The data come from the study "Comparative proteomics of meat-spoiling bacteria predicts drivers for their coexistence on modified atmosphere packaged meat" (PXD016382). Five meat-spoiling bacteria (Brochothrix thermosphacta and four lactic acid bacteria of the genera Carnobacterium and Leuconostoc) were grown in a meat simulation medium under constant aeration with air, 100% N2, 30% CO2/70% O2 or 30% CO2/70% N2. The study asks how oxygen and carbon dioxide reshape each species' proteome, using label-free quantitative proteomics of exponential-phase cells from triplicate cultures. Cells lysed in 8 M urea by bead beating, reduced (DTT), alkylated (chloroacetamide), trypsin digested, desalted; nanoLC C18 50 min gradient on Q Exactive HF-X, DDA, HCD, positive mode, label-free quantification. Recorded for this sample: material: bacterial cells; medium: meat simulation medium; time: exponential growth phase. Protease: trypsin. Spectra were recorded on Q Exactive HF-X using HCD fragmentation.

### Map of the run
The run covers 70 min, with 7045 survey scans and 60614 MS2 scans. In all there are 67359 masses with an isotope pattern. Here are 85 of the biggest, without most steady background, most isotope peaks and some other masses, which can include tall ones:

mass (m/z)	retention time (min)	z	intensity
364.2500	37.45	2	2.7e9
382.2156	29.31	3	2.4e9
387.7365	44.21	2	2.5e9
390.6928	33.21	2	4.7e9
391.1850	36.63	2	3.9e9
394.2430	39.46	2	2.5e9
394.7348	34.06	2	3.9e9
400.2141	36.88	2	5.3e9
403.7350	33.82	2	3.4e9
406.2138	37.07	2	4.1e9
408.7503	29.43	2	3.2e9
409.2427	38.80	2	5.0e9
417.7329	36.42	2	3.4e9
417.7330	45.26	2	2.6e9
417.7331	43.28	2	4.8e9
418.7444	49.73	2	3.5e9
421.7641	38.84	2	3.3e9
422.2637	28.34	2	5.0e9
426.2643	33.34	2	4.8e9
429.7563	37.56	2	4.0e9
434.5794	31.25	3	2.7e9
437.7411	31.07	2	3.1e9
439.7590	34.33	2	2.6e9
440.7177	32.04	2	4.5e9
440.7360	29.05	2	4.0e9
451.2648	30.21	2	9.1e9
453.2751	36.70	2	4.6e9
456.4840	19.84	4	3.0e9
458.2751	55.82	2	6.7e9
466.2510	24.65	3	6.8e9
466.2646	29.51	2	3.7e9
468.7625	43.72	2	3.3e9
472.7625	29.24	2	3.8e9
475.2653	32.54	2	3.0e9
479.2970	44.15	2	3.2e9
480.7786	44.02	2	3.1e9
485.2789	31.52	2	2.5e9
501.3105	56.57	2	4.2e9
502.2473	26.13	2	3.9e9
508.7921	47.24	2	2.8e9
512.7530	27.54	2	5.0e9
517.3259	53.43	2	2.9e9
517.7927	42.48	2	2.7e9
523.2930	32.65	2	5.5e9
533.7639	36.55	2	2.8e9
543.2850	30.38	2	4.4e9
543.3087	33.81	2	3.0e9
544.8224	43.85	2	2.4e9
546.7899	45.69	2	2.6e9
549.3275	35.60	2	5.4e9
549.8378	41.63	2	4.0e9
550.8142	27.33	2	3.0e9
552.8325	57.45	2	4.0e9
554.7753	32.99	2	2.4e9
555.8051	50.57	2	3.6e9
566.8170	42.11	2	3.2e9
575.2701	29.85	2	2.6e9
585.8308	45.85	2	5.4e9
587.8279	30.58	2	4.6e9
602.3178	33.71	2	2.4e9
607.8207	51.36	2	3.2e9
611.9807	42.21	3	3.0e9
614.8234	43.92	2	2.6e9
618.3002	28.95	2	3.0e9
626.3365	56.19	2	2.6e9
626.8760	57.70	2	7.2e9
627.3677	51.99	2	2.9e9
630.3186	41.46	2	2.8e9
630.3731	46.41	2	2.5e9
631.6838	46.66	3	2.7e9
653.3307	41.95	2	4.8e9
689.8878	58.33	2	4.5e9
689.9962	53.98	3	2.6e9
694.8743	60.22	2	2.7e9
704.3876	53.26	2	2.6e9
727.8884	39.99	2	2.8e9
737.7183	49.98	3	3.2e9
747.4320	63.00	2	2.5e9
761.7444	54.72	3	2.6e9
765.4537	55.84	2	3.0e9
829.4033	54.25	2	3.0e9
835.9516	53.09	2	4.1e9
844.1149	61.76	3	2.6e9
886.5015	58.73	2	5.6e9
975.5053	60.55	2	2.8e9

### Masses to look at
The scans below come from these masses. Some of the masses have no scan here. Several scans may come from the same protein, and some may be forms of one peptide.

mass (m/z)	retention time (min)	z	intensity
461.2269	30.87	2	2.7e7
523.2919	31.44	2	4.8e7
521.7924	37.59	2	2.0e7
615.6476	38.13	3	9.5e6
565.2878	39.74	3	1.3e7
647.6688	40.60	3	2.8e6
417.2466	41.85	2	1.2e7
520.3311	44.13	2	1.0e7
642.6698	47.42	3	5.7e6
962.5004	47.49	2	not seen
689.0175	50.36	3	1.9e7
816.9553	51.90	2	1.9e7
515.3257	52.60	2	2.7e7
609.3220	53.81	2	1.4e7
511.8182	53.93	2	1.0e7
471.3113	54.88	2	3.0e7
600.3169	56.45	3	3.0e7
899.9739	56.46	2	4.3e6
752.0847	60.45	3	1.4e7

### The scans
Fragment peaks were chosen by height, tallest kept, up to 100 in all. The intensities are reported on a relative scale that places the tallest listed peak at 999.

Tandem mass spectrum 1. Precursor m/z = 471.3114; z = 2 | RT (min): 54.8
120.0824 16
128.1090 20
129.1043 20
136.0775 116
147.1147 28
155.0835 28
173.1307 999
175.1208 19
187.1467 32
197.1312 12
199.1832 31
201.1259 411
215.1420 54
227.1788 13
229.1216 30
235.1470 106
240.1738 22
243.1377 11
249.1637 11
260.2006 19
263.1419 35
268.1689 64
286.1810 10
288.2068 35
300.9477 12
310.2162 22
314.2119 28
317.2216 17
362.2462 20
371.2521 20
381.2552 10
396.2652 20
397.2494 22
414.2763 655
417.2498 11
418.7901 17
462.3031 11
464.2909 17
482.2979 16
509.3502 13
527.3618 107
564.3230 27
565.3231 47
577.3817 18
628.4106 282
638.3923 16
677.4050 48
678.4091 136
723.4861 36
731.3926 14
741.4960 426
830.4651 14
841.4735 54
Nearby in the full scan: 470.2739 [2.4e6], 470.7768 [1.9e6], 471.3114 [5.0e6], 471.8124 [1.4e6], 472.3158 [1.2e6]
Annotation: y1 147.11, y2 260.20, y3 317.22, y4 414.28, y5 527.36, y6 628.41, y7 741.50, y7++ 371.25, b2 201.13, b3 314.21, y1-H2O 129.10, y4-H2O 396.27, y7-H2O 723.49, y7-H2O++ 362.25, y8-H2O++ 418.79, b4-H2O 397.25, a2 173.13, precursor-H2O++ 462.30, internal-PG 155.08, internal-LT-CO 187.15, internal-LT-H2O 197.13, internal-LL-CO 199.18, internal-LT 215.14, internal-LL 227.18, internal-IPG 268.17, internal-IPGI 381.26
Suggested sequence: SLLTIPGIK 99%
Source protein: DNA mismatch repair protein MutS (mutS, A0AB35FYH3)

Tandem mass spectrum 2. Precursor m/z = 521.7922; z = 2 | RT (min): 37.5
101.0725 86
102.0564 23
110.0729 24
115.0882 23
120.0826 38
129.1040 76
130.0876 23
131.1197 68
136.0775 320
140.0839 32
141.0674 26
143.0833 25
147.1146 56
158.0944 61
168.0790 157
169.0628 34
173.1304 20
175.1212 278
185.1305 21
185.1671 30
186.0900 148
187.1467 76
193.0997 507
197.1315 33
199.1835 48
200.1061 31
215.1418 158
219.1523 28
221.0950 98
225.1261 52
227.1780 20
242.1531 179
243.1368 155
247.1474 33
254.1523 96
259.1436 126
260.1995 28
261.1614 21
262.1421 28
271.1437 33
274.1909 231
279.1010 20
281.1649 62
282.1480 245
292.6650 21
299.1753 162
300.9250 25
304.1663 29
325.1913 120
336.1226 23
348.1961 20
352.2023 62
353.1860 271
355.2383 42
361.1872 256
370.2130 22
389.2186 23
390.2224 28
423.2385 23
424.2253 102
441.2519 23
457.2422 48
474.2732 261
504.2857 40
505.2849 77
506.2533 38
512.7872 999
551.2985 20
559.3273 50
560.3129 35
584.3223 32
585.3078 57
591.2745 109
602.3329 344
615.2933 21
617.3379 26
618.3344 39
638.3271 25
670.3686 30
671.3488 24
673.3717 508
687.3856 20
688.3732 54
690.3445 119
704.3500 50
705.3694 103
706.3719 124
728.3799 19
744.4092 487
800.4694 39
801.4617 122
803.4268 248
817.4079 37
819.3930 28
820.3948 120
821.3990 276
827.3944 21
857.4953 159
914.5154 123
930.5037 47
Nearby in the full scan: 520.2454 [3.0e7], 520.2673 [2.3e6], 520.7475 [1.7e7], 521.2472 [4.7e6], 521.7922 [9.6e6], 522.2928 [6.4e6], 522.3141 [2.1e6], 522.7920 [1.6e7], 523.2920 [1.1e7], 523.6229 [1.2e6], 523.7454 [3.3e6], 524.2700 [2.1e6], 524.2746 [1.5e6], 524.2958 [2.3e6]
Annotation: y1 175.12, y2 304.17, y3 361.19, y4 474.27, y5 602.33, y6 673.37, y7 744.41, y8 857.50, y9 914.52, b2 186.09, b3 299.18, b4 370.21, b5 441.25, y4-NH3 457.24, y5-H2O 584.32, y5-NH3 585.31, y5-H2O++ 292.67, b2-H2O 168.08, b2-NH3 169.06, b3-H2O 281.16, b3-NH3 282.15, b4-H2O 352.20, b4-NH3 353.19, b5-H2O 423.24, b5-NH3 424.23, b6-H2O 551.30, a1 101.07, a2 158.09, precursor-H2O++ 512.79, internal-AA-CO 115.09, internal-AA 143.08, internal-LA 185.13, internal-AQ 200.11, internal-QL 242.15, internal-AAQ 271.14, imm E 102.06
Suggested sequence: QGLAAQLGER 99%
Source protein: DNA mismatch repair protein MutS (mutS, A0AB35FYH3)
Probably co-isolated: GYDSLDDVR (2+, m/z 520.24): b2 221.10, y2 274.19, b3 336.12, y3 389.22, y5 617.34, y7 819.39

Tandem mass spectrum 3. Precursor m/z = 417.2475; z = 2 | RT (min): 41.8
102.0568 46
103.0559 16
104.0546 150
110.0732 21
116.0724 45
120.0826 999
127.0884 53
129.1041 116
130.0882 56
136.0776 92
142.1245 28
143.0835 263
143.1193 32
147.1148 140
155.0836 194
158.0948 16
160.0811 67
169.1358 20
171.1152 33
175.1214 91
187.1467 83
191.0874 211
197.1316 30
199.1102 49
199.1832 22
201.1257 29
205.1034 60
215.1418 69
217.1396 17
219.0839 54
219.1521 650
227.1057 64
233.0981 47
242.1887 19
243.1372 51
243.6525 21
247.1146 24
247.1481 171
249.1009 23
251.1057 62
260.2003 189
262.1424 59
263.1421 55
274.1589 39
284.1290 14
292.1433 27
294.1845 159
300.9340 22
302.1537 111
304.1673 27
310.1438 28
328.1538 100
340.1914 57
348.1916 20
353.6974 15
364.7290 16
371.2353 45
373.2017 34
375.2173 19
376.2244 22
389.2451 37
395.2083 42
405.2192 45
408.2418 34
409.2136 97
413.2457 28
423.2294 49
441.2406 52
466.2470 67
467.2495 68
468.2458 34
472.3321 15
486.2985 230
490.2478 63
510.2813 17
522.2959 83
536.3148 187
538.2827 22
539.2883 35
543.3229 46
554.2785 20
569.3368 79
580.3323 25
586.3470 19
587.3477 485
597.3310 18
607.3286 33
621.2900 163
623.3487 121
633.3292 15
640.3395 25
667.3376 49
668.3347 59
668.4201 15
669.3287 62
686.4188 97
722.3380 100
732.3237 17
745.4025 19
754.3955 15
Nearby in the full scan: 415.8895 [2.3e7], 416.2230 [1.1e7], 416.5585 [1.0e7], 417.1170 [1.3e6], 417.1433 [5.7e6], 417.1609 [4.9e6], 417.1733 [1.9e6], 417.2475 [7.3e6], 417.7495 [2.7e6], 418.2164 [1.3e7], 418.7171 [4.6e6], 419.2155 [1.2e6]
Annotation: y1 147.11, y2 260.20, y3 389.25, y4 486.30, y4++ 243.65, y5 587.35, y6 686.42, b2 247.15, y1-H2O 129.10, y1-NH3 130.09, y2-H2O 242.19, y3-H2O 371.24, y5-H2O 569.34, a2 219.15, precursor-H2O++ 408.24, internal-TP-CO 171.12, internal-TP 199.11, internal-VT 201.13, internal-EL-CO 215.14, internal-PE 227.11, internal-EL 243.14, internal-TPE-H2O 310.14, internal-TPE 328.15, internal-PEL 340.19, internal-TPEL 441.24, imm E 102.06, imm F 120.08
Suggested sequence: FVTPELK 99%
Source protein: DNA mismatch repair protein MutS (mutS, A0AB35FYH3)
Probably co-isolated: RFAYEIAGYR (3+, m/z 415.89): y1 175.12, b3 375.22, y3 395.21, y4 466.25, b4 538.28

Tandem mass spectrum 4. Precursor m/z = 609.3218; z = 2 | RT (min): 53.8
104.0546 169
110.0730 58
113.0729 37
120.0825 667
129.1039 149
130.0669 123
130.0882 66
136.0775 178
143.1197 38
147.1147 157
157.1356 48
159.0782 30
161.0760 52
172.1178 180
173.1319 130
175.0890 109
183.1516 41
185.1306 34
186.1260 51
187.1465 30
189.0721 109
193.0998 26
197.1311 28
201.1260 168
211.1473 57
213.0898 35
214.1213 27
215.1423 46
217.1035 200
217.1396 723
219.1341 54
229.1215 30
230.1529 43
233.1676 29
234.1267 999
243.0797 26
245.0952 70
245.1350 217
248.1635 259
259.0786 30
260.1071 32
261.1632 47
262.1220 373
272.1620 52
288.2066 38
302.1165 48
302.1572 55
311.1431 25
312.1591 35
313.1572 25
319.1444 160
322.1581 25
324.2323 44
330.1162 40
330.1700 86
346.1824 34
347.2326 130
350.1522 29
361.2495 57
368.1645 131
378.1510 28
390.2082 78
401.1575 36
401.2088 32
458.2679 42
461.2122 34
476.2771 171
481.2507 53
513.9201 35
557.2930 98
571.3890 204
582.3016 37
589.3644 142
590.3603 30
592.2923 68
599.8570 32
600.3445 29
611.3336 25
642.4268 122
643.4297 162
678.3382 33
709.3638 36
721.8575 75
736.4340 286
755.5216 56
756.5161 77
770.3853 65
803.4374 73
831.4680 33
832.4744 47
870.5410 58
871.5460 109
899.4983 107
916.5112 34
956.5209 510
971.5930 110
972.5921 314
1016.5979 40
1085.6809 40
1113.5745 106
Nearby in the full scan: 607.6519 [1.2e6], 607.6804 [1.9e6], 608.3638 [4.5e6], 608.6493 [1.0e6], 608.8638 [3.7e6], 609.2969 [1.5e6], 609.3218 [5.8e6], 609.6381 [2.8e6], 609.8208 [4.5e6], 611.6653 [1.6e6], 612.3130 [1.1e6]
Annotation: y1 147.11, y2 248.16, y3 347.23, y4 476.28, y5 589.36, y6 736.43, y7 899.50, y8 956.52, b2 262.12, b3 319.14, y1-H2O 129.10, y1-NH3 130.09, y2-H2O 230.15, y4-H2O 458.27, b2-NH3 245.10, b3-NH3 302.12, a2 234.13, internal-VT-CO 173.13, internal-VT 201.13, internal-EV 229.12, internal-FI-CO 233.17, internal-FI 261.16, internal-YF 311.14, internal-EVT-H2O 312.16, internal-EVT 330.17, internal-FGY 368.16, internal-FIE 390.21, internal-GYFI 481.25, imm F 120.08, imm Y 136.08
Suggested sequence: NFGYFIEVTK 99%
Source protein: DNA mismatch repair protein MutS (mutS, A0AB35FYH3)
Probably co-isolated: MLTDIAPIITK (2+, m/z 608.36): b2 245.14, b3 346.18, y3 361.25, b4 461.21, y5 571.39, y6 642.43, y8 870.54, y9 971.59

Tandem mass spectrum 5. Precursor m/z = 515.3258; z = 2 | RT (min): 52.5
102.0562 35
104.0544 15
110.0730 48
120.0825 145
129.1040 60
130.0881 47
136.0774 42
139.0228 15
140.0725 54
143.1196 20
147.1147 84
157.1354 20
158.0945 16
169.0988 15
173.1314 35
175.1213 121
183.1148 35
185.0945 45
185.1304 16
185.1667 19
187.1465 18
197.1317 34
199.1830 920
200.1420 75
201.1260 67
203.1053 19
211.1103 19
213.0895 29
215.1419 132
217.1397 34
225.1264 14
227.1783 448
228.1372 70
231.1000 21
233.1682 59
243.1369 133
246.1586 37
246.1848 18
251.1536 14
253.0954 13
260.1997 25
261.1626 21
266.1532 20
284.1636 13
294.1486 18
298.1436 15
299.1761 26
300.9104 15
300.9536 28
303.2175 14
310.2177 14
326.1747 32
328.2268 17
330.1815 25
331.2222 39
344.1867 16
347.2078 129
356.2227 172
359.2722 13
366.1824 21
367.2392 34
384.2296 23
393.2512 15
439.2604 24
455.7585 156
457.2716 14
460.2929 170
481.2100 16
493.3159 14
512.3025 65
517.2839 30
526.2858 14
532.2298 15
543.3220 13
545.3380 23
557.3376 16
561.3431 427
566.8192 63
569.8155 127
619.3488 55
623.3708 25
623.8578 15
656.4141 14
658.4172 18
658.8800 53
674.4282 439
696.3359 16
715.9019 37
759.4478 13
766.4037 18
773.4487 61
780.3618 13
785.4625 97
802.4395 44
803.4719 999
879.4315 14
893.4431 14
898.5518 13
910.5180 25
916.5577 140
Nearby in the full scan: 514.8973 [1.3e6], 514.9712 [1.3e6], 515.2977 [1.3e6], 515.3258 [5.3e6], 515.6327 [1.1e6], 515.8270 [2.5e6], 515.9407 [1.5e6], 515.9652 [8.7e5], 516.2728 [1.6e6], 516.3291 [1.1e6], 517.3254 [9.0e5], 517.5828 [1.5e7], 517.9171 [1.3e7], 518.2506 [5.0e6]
Annotation: y1 175.12, y2 246.16, y3 347.21, y4 460.29, y5 561.34, y6 674.43, y7 803.47, y8 916.56, b2 227.18, b3 356.22, y1-NH3 158.09, y3-NH3 330.18, y6-H2O 656.41, y7-H2O 785.46, y8-H2O 898.55, a2 199.18, a3 328.23, internal-LT-CO 187.15, internal-LT-H2O 197.13, internal-LT 215.14, internal-LE-H2O 225.13, internal-LE 243.14, internal-ELT-H2O 326.17, internal-ELT 344.19, internal-LELT 457.27, imm E 102.06
Suggested sequence: LLELTLTAR 98%
Source protein: DNA mismatch repair protein MutS (mutS, A0AB35FYH3)

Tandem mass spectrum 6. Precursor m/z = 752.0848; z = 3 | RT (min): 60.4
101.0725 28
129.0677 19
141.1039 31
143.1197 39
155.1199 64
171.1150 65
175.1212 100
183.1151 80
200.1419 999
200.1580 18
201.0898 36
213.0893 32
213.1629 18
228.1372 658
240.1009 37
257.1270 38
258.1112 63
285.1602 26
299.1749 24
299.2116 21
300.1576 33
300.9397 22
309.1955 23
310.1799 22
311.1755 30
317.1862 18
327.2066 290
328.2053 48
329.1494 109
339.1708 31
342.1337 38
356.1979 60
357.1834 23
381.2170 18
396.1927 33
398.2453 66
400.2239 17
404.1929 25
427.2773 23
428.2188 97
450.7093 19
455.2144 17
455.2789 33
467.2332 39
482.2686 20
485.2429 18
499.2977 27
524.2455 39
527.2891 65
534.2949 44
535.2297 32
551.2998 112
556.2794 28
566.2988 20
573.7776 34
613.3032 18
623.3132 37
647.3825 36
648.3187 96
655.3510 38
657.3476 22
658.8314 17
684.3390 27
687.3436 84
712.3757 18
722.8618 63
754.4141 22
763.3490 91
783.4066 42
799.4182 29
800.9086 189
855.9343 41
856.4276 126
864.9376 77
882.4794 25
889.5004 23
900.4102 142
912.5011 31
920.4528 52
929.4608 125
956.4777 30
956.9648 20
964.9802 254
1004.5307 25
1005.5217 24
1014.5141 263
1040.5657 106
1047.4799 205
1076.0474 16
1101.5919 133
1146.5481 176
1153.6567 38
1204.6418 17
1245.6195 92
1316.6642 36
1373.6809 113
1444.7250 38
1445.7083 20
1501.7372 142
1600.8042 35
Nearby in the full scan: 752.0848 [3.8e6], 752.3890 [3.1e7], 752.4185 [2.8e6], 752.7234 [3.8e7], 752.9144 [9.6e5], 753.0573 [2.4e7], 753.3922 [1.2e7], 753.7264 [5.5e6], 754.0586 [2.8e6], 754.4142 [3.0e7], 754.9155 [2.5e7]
Annotation: y5 534.29, y6 647.38, y8 889.50, y9 1004.53, y10 1101.59, y10++ 551.30, b6 657.35, b8 799.42, b9 912.50, b11 1040.57, b12 1153.66
Suggested sequence: SYGIHVAALAGLPDELITNATK 90%
Source protein: DNA mismatch repair protein MutS (mutS, A0AB35FYH3)
Probably co-isolated: NIVAEQVGAGAVVFHDLMNDR (3+, m/z 752.39): y1 175.12, b2 228.14, b3 327.21, b4 398.25, y3 404.19, b5 527.29, y5 648.32, b6 655.35, b7 754.41, y6 763.35, b9 882.48, y7 900.41, y8 1047.48, y9 1146.55, y10 1245.62, y11 1316.66, y12 1373.68, y13 1444.73, y14 1501.74, y15 1600.80

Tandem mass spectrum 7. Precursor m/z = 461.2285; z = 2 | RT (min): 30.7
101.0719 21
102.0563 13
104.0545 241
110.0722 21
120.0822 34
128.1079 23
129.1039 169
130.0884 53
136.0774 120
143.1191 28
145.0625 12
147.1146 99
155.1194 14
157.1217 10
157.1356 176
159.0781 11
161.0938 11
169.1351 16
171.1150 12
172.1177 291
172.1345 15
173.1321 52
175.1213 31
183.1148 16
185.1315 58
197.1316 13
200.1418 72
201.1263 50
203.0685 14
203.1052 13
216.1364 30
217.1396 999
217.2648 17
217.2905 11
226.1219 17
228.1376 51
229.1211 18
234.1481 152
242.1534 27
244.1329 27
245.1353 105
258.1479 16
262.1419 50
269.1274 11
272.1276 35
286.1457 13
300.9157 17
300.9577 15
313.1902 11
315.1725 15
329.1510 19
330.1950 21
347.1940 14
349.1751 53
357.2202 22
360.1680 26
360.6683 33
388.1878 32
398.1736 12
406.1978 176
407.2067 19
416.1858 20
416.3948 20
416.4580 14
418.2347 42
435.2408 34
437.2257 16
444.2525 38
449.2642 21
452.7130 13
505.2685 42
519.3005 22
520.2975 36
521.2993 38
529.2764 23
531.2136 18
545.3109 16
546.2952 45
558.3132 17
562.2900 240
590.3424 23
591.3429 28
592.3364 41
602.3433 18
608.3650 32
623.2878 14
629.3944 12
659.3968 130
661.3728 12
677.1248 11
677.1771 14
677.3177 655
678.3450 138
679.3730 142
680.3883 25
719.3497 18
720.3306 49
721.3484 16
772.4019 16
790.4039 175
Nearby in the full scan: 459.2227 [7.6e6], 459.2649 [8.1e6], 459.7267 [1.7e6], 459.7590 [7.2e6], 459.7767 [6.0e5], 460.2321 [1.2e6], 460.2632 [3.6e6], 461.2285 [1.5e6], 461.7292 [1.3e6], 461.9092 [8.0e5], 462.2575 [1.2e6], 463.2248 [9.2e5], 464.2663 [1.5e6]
Annotation: y1 147.11, y2 262.14, y3 349.18, y4 406.20, y5 505.27, y6 562.29, y7 677.32, y8 790.40, b2 245.14, y1-H2O 129.10, y1-NH3 130.09, y2-H2O 244.13, y4-H2O 388.19, a2 217.14, precursor-NH3++ 452.71, internal-GS 145.06, internal-ID-CO 201.13, internal-SD 203.07, internal-ID 229.12, internal-DGV 272.13, internal-IDG 286.15, internal-DGVG 329.15, imm M 104.05
Suggested sequence: MIDGVGSDK 99%
Source protein: DNA mismatch repair protein MutS (mutS, A0AB35FYH3)

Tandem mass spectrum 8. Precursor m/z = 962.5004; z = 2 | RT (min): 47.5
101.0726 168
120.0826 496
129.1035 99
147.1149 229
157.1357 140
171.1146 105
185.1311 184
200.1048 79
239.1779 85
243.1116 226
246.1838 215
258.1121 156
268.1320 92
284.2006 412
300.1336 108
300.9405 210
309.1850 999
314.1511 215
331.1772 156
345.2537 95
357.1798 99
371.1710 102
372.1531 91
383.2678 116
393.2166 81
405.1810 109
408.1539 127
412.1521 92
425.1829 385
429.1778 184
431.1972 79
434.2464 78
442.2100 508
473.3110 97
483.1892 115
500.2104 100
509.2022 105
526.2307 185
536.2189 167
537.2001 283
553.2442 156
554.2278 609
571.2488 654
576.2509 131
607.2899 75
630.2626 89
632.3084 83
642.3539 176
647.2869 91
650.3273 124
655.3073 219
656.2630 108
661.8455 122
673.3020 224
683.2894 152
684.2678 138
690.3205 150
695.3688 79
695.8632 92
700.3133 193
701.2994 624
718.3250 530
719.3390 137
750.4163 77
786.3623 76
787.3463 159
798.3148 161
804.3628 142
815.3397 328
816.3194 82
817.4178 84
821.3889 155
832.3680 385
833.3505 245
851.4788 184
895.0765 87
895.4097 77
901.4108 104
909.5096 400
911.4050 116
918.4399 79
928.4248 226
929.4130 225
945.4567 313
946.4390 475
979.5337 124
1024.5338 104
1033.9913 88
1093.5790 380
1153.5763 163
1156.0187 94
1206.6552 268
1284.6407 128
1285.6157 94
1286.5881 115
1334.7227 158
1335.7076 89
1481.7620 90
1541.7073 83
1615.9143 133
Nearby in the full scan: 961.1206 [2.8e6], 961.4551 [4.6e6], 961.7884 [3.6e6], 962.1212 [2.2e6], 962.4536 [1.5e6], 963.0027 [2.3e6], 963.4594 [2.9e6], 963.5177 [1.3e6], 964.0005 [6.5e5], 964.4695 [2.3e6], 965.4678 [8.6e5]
Annotation: y1 147.11, y2 246.18, y4 434.25, y6 642.35, y9 909.51, y10 1024.53, y11 1153.58, y12 1284.64, y14 1541.71, b2 171.11, b3 284.20, b4 383.27, y1-H2O 129.10, imm Q 101.07
Suggested sequence: VAIVEQMEDPAVAHGMVK 90%
Source protein: DNA mismatch repair protein MutS (mutS, A0AB35FYH3)

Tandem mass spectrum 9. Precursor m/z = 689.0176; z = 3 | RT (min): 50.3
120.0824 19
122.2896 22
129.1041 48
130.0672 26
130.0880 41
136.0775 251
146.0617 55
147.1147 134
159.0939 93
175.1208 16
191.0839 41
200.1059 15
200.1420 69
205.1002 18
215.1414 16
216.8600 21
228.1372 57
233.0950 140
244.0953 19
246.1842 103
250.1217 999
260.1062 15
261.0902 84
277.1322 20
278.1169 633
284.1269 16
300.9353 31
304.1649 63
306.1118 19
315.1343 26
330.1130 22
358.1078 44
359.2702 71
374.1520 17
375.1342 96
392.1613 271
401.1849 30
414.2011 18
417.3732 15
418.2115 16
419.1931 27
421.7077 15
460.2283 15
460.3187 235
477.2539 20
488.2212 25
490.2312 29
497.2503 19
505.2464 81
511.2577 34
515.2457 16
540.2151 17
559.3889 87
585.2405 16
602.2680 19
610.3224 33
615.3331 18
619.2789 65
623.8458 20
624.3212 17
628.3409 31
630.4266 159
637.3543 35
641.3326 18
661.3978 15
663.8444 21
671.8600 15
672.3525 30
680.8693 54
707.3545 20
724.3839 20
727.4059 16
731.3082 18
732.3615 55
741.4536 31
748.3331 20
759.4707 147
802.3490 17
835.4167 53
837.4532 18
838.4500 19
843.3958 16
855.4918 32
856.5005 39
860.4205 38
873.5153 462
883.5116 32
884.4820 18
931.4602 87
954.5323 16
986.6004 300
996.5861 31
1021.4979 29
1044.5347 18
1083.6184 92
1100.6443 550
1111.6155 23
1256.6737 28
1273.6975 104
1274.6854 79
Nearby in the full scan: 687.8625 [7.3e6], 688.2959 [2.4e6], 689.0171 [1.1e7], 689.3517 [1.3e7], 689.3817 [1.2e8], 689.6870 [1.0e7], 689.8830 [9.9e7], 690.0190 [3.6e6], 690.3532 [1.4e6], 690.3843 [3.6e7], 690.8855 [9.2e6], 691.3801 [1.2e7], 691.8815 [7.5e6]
Annotation: y1 175.12, y2 304.16, y3 419.19, y4 490.23, y5 619.28, y6 732.36, y7 860.42, y8 931.46, y9 1044.53, b6 707.35, b7 835.42, b7++ 418.21, b8 1021.50, y3-H2O 401.18, y7-NH3 843.40, y7-H2O++ 421.71, imm W 159.09
Suggested sequence: VLHDNQQWLAQLEADER 90%
Source protein: DNA mismatch repair protein MutS (mutS, A0AB35FYH3)
Probably co-isolated: NYNLNEAVTLVK (2+, m/z 689.38): y1 147.11, y2 246.18, b2 278.12, y3 359.27, b3 392.16, y4 460.32, b4 505.25, y5 559.39, y6 630.43, b6 748.33, y7 759.47, y8 873.52, y9 986.60, y10 1100.64

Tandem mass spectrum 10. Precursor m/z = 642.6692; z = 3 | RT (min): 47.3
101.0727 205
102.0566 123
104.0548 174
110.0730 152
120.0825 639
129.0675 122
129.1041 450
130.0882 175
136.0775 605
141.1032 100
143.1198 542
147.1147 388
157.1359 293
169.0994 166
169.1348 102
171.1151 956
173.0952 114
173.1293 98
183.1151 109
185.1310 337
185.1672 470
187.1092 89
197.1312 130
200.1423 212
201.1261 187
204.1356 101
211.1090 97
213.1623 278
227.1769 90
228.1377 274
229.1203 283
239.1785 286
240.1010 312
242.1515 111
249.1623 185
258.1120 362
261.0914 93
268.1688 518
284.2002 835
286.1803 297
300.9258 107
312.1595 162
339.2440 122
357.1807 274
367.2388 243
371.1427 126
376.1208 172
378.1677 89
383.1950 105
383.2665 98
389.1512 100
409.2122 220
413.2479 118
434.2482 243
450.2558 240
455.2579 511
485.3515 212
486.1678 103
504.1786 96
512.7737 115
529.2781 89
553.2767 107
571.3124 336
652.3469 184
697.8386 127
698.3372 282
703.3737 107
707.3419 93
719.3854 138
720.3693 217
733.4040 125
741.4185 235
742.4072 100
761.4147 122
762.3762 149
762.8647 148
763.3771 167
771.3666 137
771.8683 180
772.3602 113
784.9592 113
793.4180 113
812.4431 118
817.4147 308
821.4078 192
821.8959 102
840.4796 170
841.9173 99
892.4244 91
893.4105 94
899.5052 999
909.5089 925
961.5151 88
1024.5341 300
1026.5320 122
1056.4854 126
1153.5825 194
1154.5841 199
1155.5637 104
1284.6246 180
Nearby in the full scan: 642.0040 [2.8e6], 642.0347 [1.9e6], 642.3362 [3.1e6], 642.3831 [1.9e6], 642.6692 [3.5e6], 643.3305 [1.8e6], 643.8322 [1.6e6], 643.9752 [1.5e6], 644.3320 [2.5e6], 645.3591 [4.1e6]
Annotation: y1 147.11, y4 434.25, y5 571.31, y7 741.42, y9 909.51, y9++ 455.26, y10 1024.53, y10++ 512.77, y11 1153.58, y12 1284.62, y14++ 771.37, b2 171.12, b3 284.20, b4 383.27, y1-H2O 129.10, y1-NH3 130.09, y13-H2O++ 697.84, y13-NH3++ 698.34, a2 143.12, internal-AVA 242.15, internal-PAV 268.17, internal-VEQ 357.18, internal-EQM-H2O 371.14, internal-MED 376.12, internal-DPAV 383.20, internal-EQM 389.15, internal-AIVE 413.25, internal-QMED 504.18, imm Q 101.07, imm E 102.06, imm M 104.05, imm H 110.07, y14++ M+1 771.87, y11 M+1 1154.58
Suggested sequence: VAIVEQMEDPAVAHGMVK with an M+2 precursor 90%; or VAIVEQ[+0.9840]MEDPAVAHGMVK with an M+1 precursor 5%
Source protein: DNA mismatch repair protein MutS (mutS, A0AB35FYH3)

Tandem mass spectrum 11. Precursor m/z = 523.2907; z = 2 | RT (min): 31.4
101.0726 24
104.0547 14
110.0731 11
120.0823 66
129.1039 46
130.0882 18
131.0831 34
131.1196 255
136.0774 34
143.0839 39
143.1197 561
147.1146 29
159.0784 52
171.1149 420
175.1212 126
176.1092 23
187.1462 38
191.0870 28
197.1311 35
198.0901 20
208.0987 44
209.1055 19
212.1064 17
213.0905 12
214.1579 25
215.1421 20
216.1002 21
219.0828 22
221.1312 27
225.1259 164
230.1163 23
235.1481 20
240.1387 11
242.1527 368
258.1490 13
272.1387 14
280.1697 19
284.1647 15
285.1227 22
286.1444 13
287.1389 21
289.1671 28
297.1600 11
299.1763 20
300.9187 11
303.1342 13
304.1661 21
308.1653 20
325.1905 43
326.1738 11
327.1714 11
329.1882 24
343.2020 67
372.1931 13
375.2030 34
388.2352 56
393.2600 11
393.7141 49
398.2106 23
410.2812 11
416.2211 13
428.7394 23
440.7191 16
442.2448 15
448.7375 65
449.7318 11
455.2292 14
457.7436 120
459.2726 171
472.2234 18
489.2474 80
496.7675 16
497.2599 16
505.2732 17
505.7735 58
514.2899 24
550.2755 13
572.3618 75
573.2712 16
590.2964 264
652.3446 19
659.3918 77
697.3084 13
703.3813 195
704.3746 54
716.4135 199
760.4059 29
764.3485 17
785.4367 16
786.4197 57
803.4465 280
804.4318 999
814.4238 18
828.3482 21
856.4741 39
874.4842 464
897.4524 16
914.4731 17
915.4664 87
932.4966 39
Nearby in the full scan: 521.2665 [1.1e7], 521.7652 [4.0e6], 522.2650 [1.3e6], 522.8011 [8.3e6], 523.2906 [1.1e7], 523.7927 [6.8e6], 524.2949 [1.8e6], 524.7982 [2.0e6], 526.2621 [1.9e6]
Annotation: y1 175.12, y2 304.17, y3 375.20, y4 489.25, y5 590.30, y6 703.38, y7 804.43, y8 932.50, b2 242.15, b3 343.20, y2-NH3 287.14, y4-NH3 472.22, y5-NH3 573.27, y7-H2O 786.42, y7-H2O++ 393.71, y8-H2O 914.47, y8-NH3 915.47, y8-H2O++ 457.74, b2-NH3 225.13, b3-H2O 325.19, b3-NH3 326.17, a2 214.16, precursor-H2O++ 514.29, internal-TL-CO 187.15, internal-TL-H2O 197.13, internal-TN-H2O 198.09, internal-QT-H2O 212.11, internal-TL 215.14, internal-TN 216.10, internal-QT 230.12, internal-LTN 329.19, imm Q 101.07
Suggested sequence: LQTLTNAER 99%
Source protein: DNA mismatch repair protein MutS (mutS, A0AB35FYH3)

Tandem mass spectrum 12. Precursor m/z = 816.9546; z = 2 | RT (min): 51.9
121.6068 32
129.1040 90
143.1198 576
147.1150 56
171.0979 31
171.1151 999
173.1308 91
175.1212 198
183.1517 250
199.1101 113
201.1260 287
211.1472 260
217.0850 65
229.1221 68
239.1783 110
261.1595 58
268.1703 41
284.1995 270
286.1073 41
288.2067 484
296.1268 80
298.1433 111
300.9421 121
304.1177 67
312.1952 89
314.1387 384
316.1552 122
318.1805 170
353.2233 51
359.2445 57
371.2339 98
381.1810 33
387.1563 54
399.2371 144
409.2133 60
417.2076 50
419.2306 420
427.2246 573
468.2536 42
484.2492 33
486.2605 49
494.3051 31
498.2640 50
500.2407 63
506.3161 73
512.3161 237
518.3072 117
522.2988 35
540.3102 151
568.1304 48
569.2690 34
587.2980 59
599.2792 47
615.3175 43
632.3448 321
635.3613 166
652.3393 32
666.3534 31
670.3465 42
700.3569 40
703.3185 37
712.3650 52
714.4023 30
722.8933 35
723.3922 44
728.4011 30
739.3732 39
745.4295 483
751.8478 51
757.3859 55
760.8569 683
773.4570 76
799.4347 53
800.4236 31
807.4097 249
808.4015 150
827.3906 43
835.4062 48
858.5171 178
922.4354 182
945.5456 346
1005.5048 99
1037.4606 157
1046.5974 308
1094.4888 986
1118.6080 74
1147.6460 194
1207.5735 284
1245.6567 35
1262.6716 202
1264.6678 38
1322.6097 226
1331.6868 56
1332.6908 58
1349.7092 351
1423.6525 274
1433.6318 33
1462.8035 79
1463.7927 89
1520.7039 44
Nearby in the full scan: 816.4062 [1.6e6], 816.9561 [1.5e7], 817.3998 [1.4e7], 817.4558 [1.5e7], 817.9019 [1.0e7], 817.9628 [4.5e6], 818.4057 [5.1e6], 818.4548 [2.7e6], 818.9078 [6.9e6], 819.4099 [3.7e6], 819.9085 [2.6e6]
Annotation: y1 147.12, y2 261.16, y3 318.18, y4 419.23, y6 632.34, y7 745.43, y8 858.52, y9 945.55, y10 1046.60, y11 1147.65, y12 1262.67, y13 1349.71, y14 1462.80, b2 171.12, b3 284.20, b4 371.23, b5 486.26, y1-H2O 129.10, y6-NH3 615.32, y7-NH3 728.40, y12-NH3 1245.66, y13-H2O 1331.69, y13-NH3 1332.69, y13-H2O++ 666.35, y14-H2O++ 722.89, y14-NH3++ 723.39, b4-H2O 353.22, b5-H2O 468.25, b7-H2O 670.35, b8-H2O 757.39, a2 143.12, internal-SDT-H2O 286.11, internal-LSD-H2O 298.14, internal-SDT 304.12, internal-LSD 316.16
Suggested sequence: AVLSDTTSILNVTGNK 99%
Source protein: DNA mismatch repair protein MutS (mutS, A0AB35FYH3)
Probably co-isolated: LPTDIGDDGDEFALR (2+, m/z 817.40): y1 175.12, b2 211.15, y2 288.21, b3 312.20, y3 359.24, b4 427.22, y4 506.32, b5 540.31, y5 635.36, b7 712.37, y7 807.41, b8 827.39, y8 922.44, y9 1037.46, y10 1094.49, y11 1207.57, y12 1322.61, y13 1423.65, y14 1520.70

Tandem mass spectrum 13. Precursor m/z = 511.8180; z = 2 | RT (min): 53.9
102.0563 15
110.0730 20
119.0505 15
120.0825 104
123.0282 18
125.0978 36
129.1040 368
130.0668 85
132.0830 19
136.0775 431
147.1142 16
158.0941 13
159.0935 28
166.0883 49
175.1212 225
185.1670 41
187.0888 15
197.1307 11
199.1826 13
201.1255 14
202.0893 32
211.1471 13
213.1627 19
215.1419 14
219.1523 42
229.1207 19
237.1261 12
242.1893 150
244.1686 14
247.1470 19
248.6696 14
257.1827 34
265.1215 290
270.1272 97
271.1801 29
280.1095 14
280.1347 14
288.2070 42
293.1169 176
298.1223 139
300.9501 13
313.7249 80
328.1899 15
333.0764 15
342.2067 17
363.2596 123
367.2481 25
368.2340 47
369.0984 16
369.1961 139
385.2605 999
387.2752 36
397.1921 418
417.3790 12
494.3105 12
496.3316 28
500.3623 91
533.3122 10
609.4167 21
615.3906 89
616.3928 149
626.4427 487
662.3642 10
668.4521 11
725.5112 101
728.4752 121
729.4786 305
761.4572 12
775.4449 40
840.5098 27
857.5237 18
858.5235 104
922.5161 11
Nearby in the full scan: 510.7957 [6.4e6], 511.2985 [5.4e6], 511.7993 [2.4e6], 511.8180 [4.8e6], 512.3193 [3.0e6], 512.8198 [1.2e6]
Annotation: y1 175.12, y2 288.21, y3 385.26, y4++ 257.18, y5 626.44, y5++ 313.72, y6 725.51, y6++ 363.26, b2 298.12, b3 397.19, y1-NH3 158.09, y2-NH3 271.18, y3-H2O 367.25, y3-NH3 368.23, y4-NH3 496.33, y4-NH3++ 248.67, y5-NH3 609.42, b2-H2O 280.11, a2 270.13, a3 369.20, internal-VL-CO 185.17, internal-PL 211.15, internal-VL 213.16, internal-LK 242.19, imm W 159.09
Suggested sequence: [-17.0265]-QWVLKPLR 99%
Source protein: DNA mismatch repair protein MutS (mutS, A0AB35FYH3)
Probably co-isolated: YEIDLVLR (2+, m/z 510.80): b2 293.12, y3 387.28, y4 500.36, y5 615.39, y6 728.48, y7 857.52

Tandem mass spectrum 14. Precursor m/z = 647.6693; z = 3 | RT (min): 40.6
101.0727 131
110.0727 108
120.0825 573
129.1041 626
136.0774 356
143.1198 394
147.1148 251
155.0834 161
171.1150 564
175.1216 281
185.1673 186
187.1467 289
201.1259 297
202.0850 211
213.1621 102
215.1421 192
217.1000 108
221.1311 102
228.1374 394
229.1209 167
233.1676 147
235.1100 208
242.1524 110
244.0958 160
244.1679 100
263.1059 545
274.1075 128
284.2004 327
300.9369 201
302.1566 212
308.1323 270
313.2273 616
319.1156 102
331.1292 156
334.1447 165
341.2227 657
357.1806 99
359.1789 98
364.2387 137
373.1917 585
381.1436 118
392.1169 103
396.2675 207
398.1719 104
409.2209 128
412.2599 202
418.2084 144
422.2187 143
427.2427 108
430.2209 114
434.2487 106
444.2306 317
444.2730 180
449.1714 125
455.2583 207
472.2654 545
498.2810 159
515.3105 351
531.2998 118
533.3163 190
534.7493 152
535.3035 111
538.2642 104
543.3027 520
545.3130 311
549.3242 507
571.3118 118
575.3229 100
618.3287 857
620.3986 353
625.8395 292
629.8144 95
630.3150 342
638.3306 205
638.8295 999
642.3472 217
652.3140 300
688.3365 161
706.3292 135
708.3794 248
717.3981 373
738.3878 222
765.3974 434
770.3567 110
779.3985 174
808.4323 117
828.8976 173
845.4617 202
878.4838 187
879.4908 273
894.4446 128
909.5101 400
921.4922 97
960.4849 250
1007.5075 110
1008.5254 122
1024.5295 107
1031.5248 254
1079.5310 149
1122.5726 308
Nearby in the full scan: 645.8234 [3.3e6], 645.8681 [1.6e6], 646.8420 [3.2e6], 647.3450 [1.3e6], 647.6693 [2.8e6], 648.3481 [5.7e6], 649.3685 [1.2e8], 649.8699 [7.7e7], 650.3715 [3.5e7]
Annotation: y1 147.11, y4 434.25, y5 571.31, y6 642.35, y9 909.51, y9++ 455.26, y10 1024.53, y15++ 828.90, b2 171.12, b3 284.20, y1-H2O 129.10, y10-NH3 1007.51, y13-NH3++ 706.33, y14-H2O++ 770.36, a2 143.12, imm Q 101.07, imm H 110.07
Suggested sequence: VAIVEQM[+15.9949]EDPAVAHGMVK with an M+1 precursor 90%
Source protein: DNA mismatch repair protein MutS (mutS, A0AB35FYH3)

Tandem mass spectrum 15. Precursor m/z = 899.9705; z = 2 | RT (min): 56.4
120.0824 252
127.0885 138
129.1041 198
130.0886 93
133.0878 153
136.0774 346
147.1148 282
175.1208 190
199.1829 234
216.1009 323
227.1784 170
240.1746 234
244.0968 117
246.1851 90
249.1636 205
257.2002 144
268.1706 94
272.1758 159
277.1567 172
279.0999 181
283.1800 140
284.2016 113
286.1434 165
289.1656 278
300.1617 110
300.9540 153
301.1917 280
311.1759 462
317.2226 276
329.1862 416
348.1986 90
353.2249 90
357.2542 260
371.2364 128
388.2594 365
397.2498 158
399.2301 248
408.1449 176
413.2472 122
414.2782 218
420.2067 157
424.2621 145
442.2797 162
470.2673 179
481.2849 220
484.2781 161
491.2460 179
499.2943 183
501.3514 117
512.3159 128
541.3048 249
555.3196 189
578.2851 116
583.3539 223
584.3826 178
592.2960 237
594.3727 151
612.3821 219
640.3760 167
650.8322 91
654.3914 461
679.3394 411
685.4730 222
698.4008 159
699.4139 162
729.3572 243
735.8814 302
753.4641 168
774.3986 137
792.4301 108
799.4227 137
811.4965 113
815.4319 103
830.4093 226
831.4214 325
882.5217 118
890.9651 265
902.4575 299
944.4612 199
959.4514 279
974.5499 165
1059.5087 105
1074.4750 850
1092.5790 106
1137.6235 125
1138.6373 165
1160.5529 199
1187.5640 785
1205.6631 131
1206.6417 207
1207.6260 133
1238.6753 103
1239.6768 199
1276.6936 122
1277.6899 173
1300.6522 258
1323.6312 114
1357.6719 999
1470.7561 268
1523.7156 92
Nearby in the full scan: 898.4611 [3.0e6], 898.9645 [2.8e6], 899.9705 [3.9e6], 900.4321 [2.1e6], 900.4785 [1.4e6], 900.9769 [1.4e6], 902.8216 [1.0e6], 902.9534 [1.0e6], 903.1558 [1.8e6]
Annotation: y1 175.12, y3 289.17, y4 420.21, y5 491.25, y6 592.30, y7 729.36, y8 830.41, y9 959.45, y10 1074.48, y11 1187.56, y12 1300.65, y12++ 650.83, y13 1357.67, y13++ 679.34, y14 1470.76, y14++ 735.88, y15++ 792.43, b3 216.10, b4 329.19, b6 499.29, b7 612.38, b4-H2O 311.18, b5-H2O 424.26, b6-H2O 481.28, b7-H2O 594.37, a4 301.19, a7 584.38, precursor-H2O++ 890.97, internal-LLG 284.20, internal-GSLL 371.24, internal-GLID 399.23
Suggested sequence: AGSLLGLIDETHTAMGGR 99%
Source protein: DNA mismatch repair protein MutS (mutS, A0AB35FYH3)
Probably co-isolated: ILSNMTYYLGGQLAPR (2+, m/z 898.99): b2 227.18, y2 272.18, y7 698.40, y9 974.55, y10 1137.62, y11 1238.68

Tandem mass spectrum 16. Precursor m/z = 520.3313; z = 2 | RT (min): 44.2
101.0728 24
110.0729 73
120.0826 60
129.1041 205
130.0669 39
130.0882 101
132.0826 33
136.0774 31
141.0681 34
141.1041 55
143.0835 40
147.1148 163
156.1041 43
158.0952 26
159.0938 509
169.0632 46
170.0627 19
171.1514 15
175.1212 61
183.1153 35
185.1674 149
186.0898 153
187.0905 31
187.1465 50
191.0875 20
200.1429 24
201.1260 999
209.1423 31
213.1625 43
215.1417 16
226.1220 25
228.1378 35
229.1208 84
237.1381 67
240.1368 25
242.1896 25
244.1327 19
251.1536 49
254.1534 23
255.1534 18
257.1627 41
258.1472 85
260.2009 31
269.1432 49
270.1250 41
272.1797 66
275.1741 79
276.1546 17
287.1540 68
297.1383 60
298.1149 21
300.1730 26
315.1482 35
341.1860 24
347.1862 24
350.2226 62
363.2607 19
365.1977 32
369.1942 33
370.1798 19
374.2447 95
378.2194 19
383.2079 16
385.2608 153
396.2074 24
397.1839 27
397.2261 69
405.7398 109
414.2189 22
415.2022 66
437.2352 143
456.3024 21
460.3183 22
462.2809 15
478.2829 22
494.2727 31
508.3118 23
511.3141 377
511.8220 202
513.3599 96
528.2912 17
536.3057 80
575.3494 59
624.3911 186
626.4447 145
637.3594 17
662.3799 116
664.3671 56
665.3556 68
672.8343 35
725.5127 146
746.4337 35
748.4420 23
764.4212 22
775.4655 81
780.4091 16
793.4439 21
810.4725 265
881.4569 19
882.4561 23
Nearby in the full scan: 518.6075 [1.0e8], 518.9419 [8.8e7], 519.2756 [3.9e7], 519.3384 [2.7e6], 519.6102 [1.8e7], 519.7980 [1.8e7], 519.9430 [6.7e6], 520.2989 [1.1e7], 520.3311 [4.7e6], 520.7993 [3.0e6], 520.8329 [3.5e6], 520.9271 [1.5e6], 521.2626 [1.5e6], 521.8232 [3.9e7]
Compared with scan 13, this peptide measures about 17.03 Da heavier. Recurring here: that scan's y1, y3, y5, y6 and y6++. Moved by the same mass: scan 13's b2 to 315.15, b3 to 414.22.
Annotation: y1 175.12, y3 385.26, y4 513.36, y5 626.44, y6 725.51, y6++ 363.26, y7++ 456.30, b2 315.15, b3 414.22, y1-NH3 158.10, b2-H2O 297.14, b3-H2O 396.21, a1 101.07, a2 287.15, precursor-NH3++ 511.82, imm W 159.09
Suggested sequence: QWVLKPLR 99%
Source protein: DNA mismatch repair protein MutS (mutS, A0AB35FYH3)

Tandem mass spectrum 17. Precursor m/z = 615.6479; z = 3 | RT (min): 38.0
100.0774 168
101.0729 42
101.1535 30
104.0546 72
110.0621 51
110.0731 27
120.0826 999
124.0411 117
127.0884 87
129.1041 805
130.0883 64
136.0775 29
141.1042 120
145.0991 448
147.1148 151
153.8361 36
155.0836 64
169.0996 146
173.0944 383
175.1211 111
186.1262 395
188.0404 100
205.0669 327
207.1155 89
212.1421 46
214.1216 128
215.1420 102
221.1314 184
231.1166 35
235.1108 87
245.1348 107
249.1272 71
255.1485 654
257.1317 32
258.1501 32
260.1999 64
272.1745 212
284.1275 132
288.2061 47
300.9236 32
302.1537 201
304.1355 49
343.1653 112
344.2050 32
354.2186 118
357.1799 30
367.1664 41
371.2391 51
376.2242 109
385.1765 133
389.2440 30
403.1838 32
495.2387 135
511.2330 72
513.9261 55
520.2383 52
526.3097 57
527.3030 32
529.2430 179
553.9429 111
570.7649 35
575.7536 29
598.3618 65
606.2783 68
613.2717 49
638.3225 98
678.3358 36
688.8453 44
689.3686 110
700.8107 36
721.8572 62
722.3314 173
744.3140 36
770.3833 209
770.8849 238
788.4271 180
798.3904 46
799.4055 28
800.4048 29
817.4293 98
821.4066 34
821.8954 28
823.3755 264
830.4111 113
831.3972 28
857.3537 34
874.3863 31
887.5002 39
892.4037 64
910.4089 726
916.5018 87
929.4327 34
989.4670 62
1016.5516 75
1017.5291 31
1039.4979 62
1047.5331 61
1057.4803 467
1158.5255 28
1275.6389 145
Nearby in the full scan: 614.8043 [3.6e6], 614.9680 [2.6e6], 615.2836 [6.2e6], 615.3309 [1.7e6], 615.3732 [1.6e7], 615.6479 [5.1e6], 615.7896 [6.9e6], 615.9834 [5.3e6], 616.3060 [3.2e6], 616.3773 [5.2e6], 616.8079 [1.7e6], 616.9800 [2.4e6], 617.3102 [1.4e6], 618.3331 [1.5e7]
Annotation: y1 147.11, y2 260.20, y3 389.24, y4 526.31, y5 689.37, y6 817.43, y7 916.50, y8 1047.53, y10 1275.64, y10++ 638.32, y11++ 688.85, y14++ 830.41, y14+++ 553.94, b2 186.13, b4 354.22, b8 798.39, b9 929.43, y1-H2O 129.10, y1-NH3 130.09, y6-NH3 800.40, y14-H2O++ 821.41, y14-NH3++ 821.90, b2-NH3 169.10, imm Q 101.07, imm M 104.05, imm H 110.07, imm Y 136.08
Suggested sequence: GKPADTPMMVQYHEIK 99%
Source protein: DNA mismatch repair protein MutS (mutS, A0AB35FYH3)

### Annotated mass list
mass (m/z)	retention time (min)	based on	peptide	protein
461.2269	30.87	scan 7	MIDGVGSDK	mutS
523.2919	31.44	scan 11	LQTLTNAER	mutS
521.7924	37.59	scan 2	QGLAAQLGER	mutS
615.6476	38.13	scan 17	GKPADTPMMVQYHEIK	mutS
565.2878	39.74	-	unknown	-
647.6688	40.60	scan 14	VAIVEQM[+15.9949]EDPAVAHGMVK with an M+1 precursor	mutS
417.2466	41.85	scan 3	FVTPELK	mutS
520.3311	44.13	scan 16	QWVLKPLR	mutS
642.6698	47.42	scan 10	VAIVEQMEDPAVAHGMVK with an M+2 precursor	mutS
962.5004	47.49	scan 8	VAIVEQMEDPAVAHGMVK	mutS
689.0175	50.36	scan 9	VLHDNQQWLAQLEADER	mutS
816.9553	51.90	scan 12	AVLSDTTSILNVTGNK	mutS
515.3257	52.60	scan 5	LLELTLTAR	mutS
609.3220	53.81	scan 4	NFGYFIEVTK	mutS
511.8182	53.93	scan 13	[-17.0265]-QWVLKPLR	mutS
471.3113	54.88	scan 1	SLLTIPGIK	mutS
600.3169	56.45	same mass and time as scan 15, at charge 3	AGSLLGLIDETHTAMGGR	mutS
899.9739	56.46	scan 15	AGSLLGLIDETHTAMGGR	mutS
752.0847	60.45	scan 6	SYGIHVAALAGLPDELITNATK	mutS

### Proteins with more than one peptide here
- Scans 1, 2, 3, 4, 5, 6, 7, 8, 9, 10, 11, 12, 13, 14, 15, 16 and 17: 14 peptides of DNA mismatch repair protein MutS (mutS, A0AB35FYH3). These scans cover residues 2-17, 46-54, 86-103, 116-124, 186-195, 279-296, 300-307, 365-389, 432-448, 463-472, 486-501 and 766-787 of its 864 residues.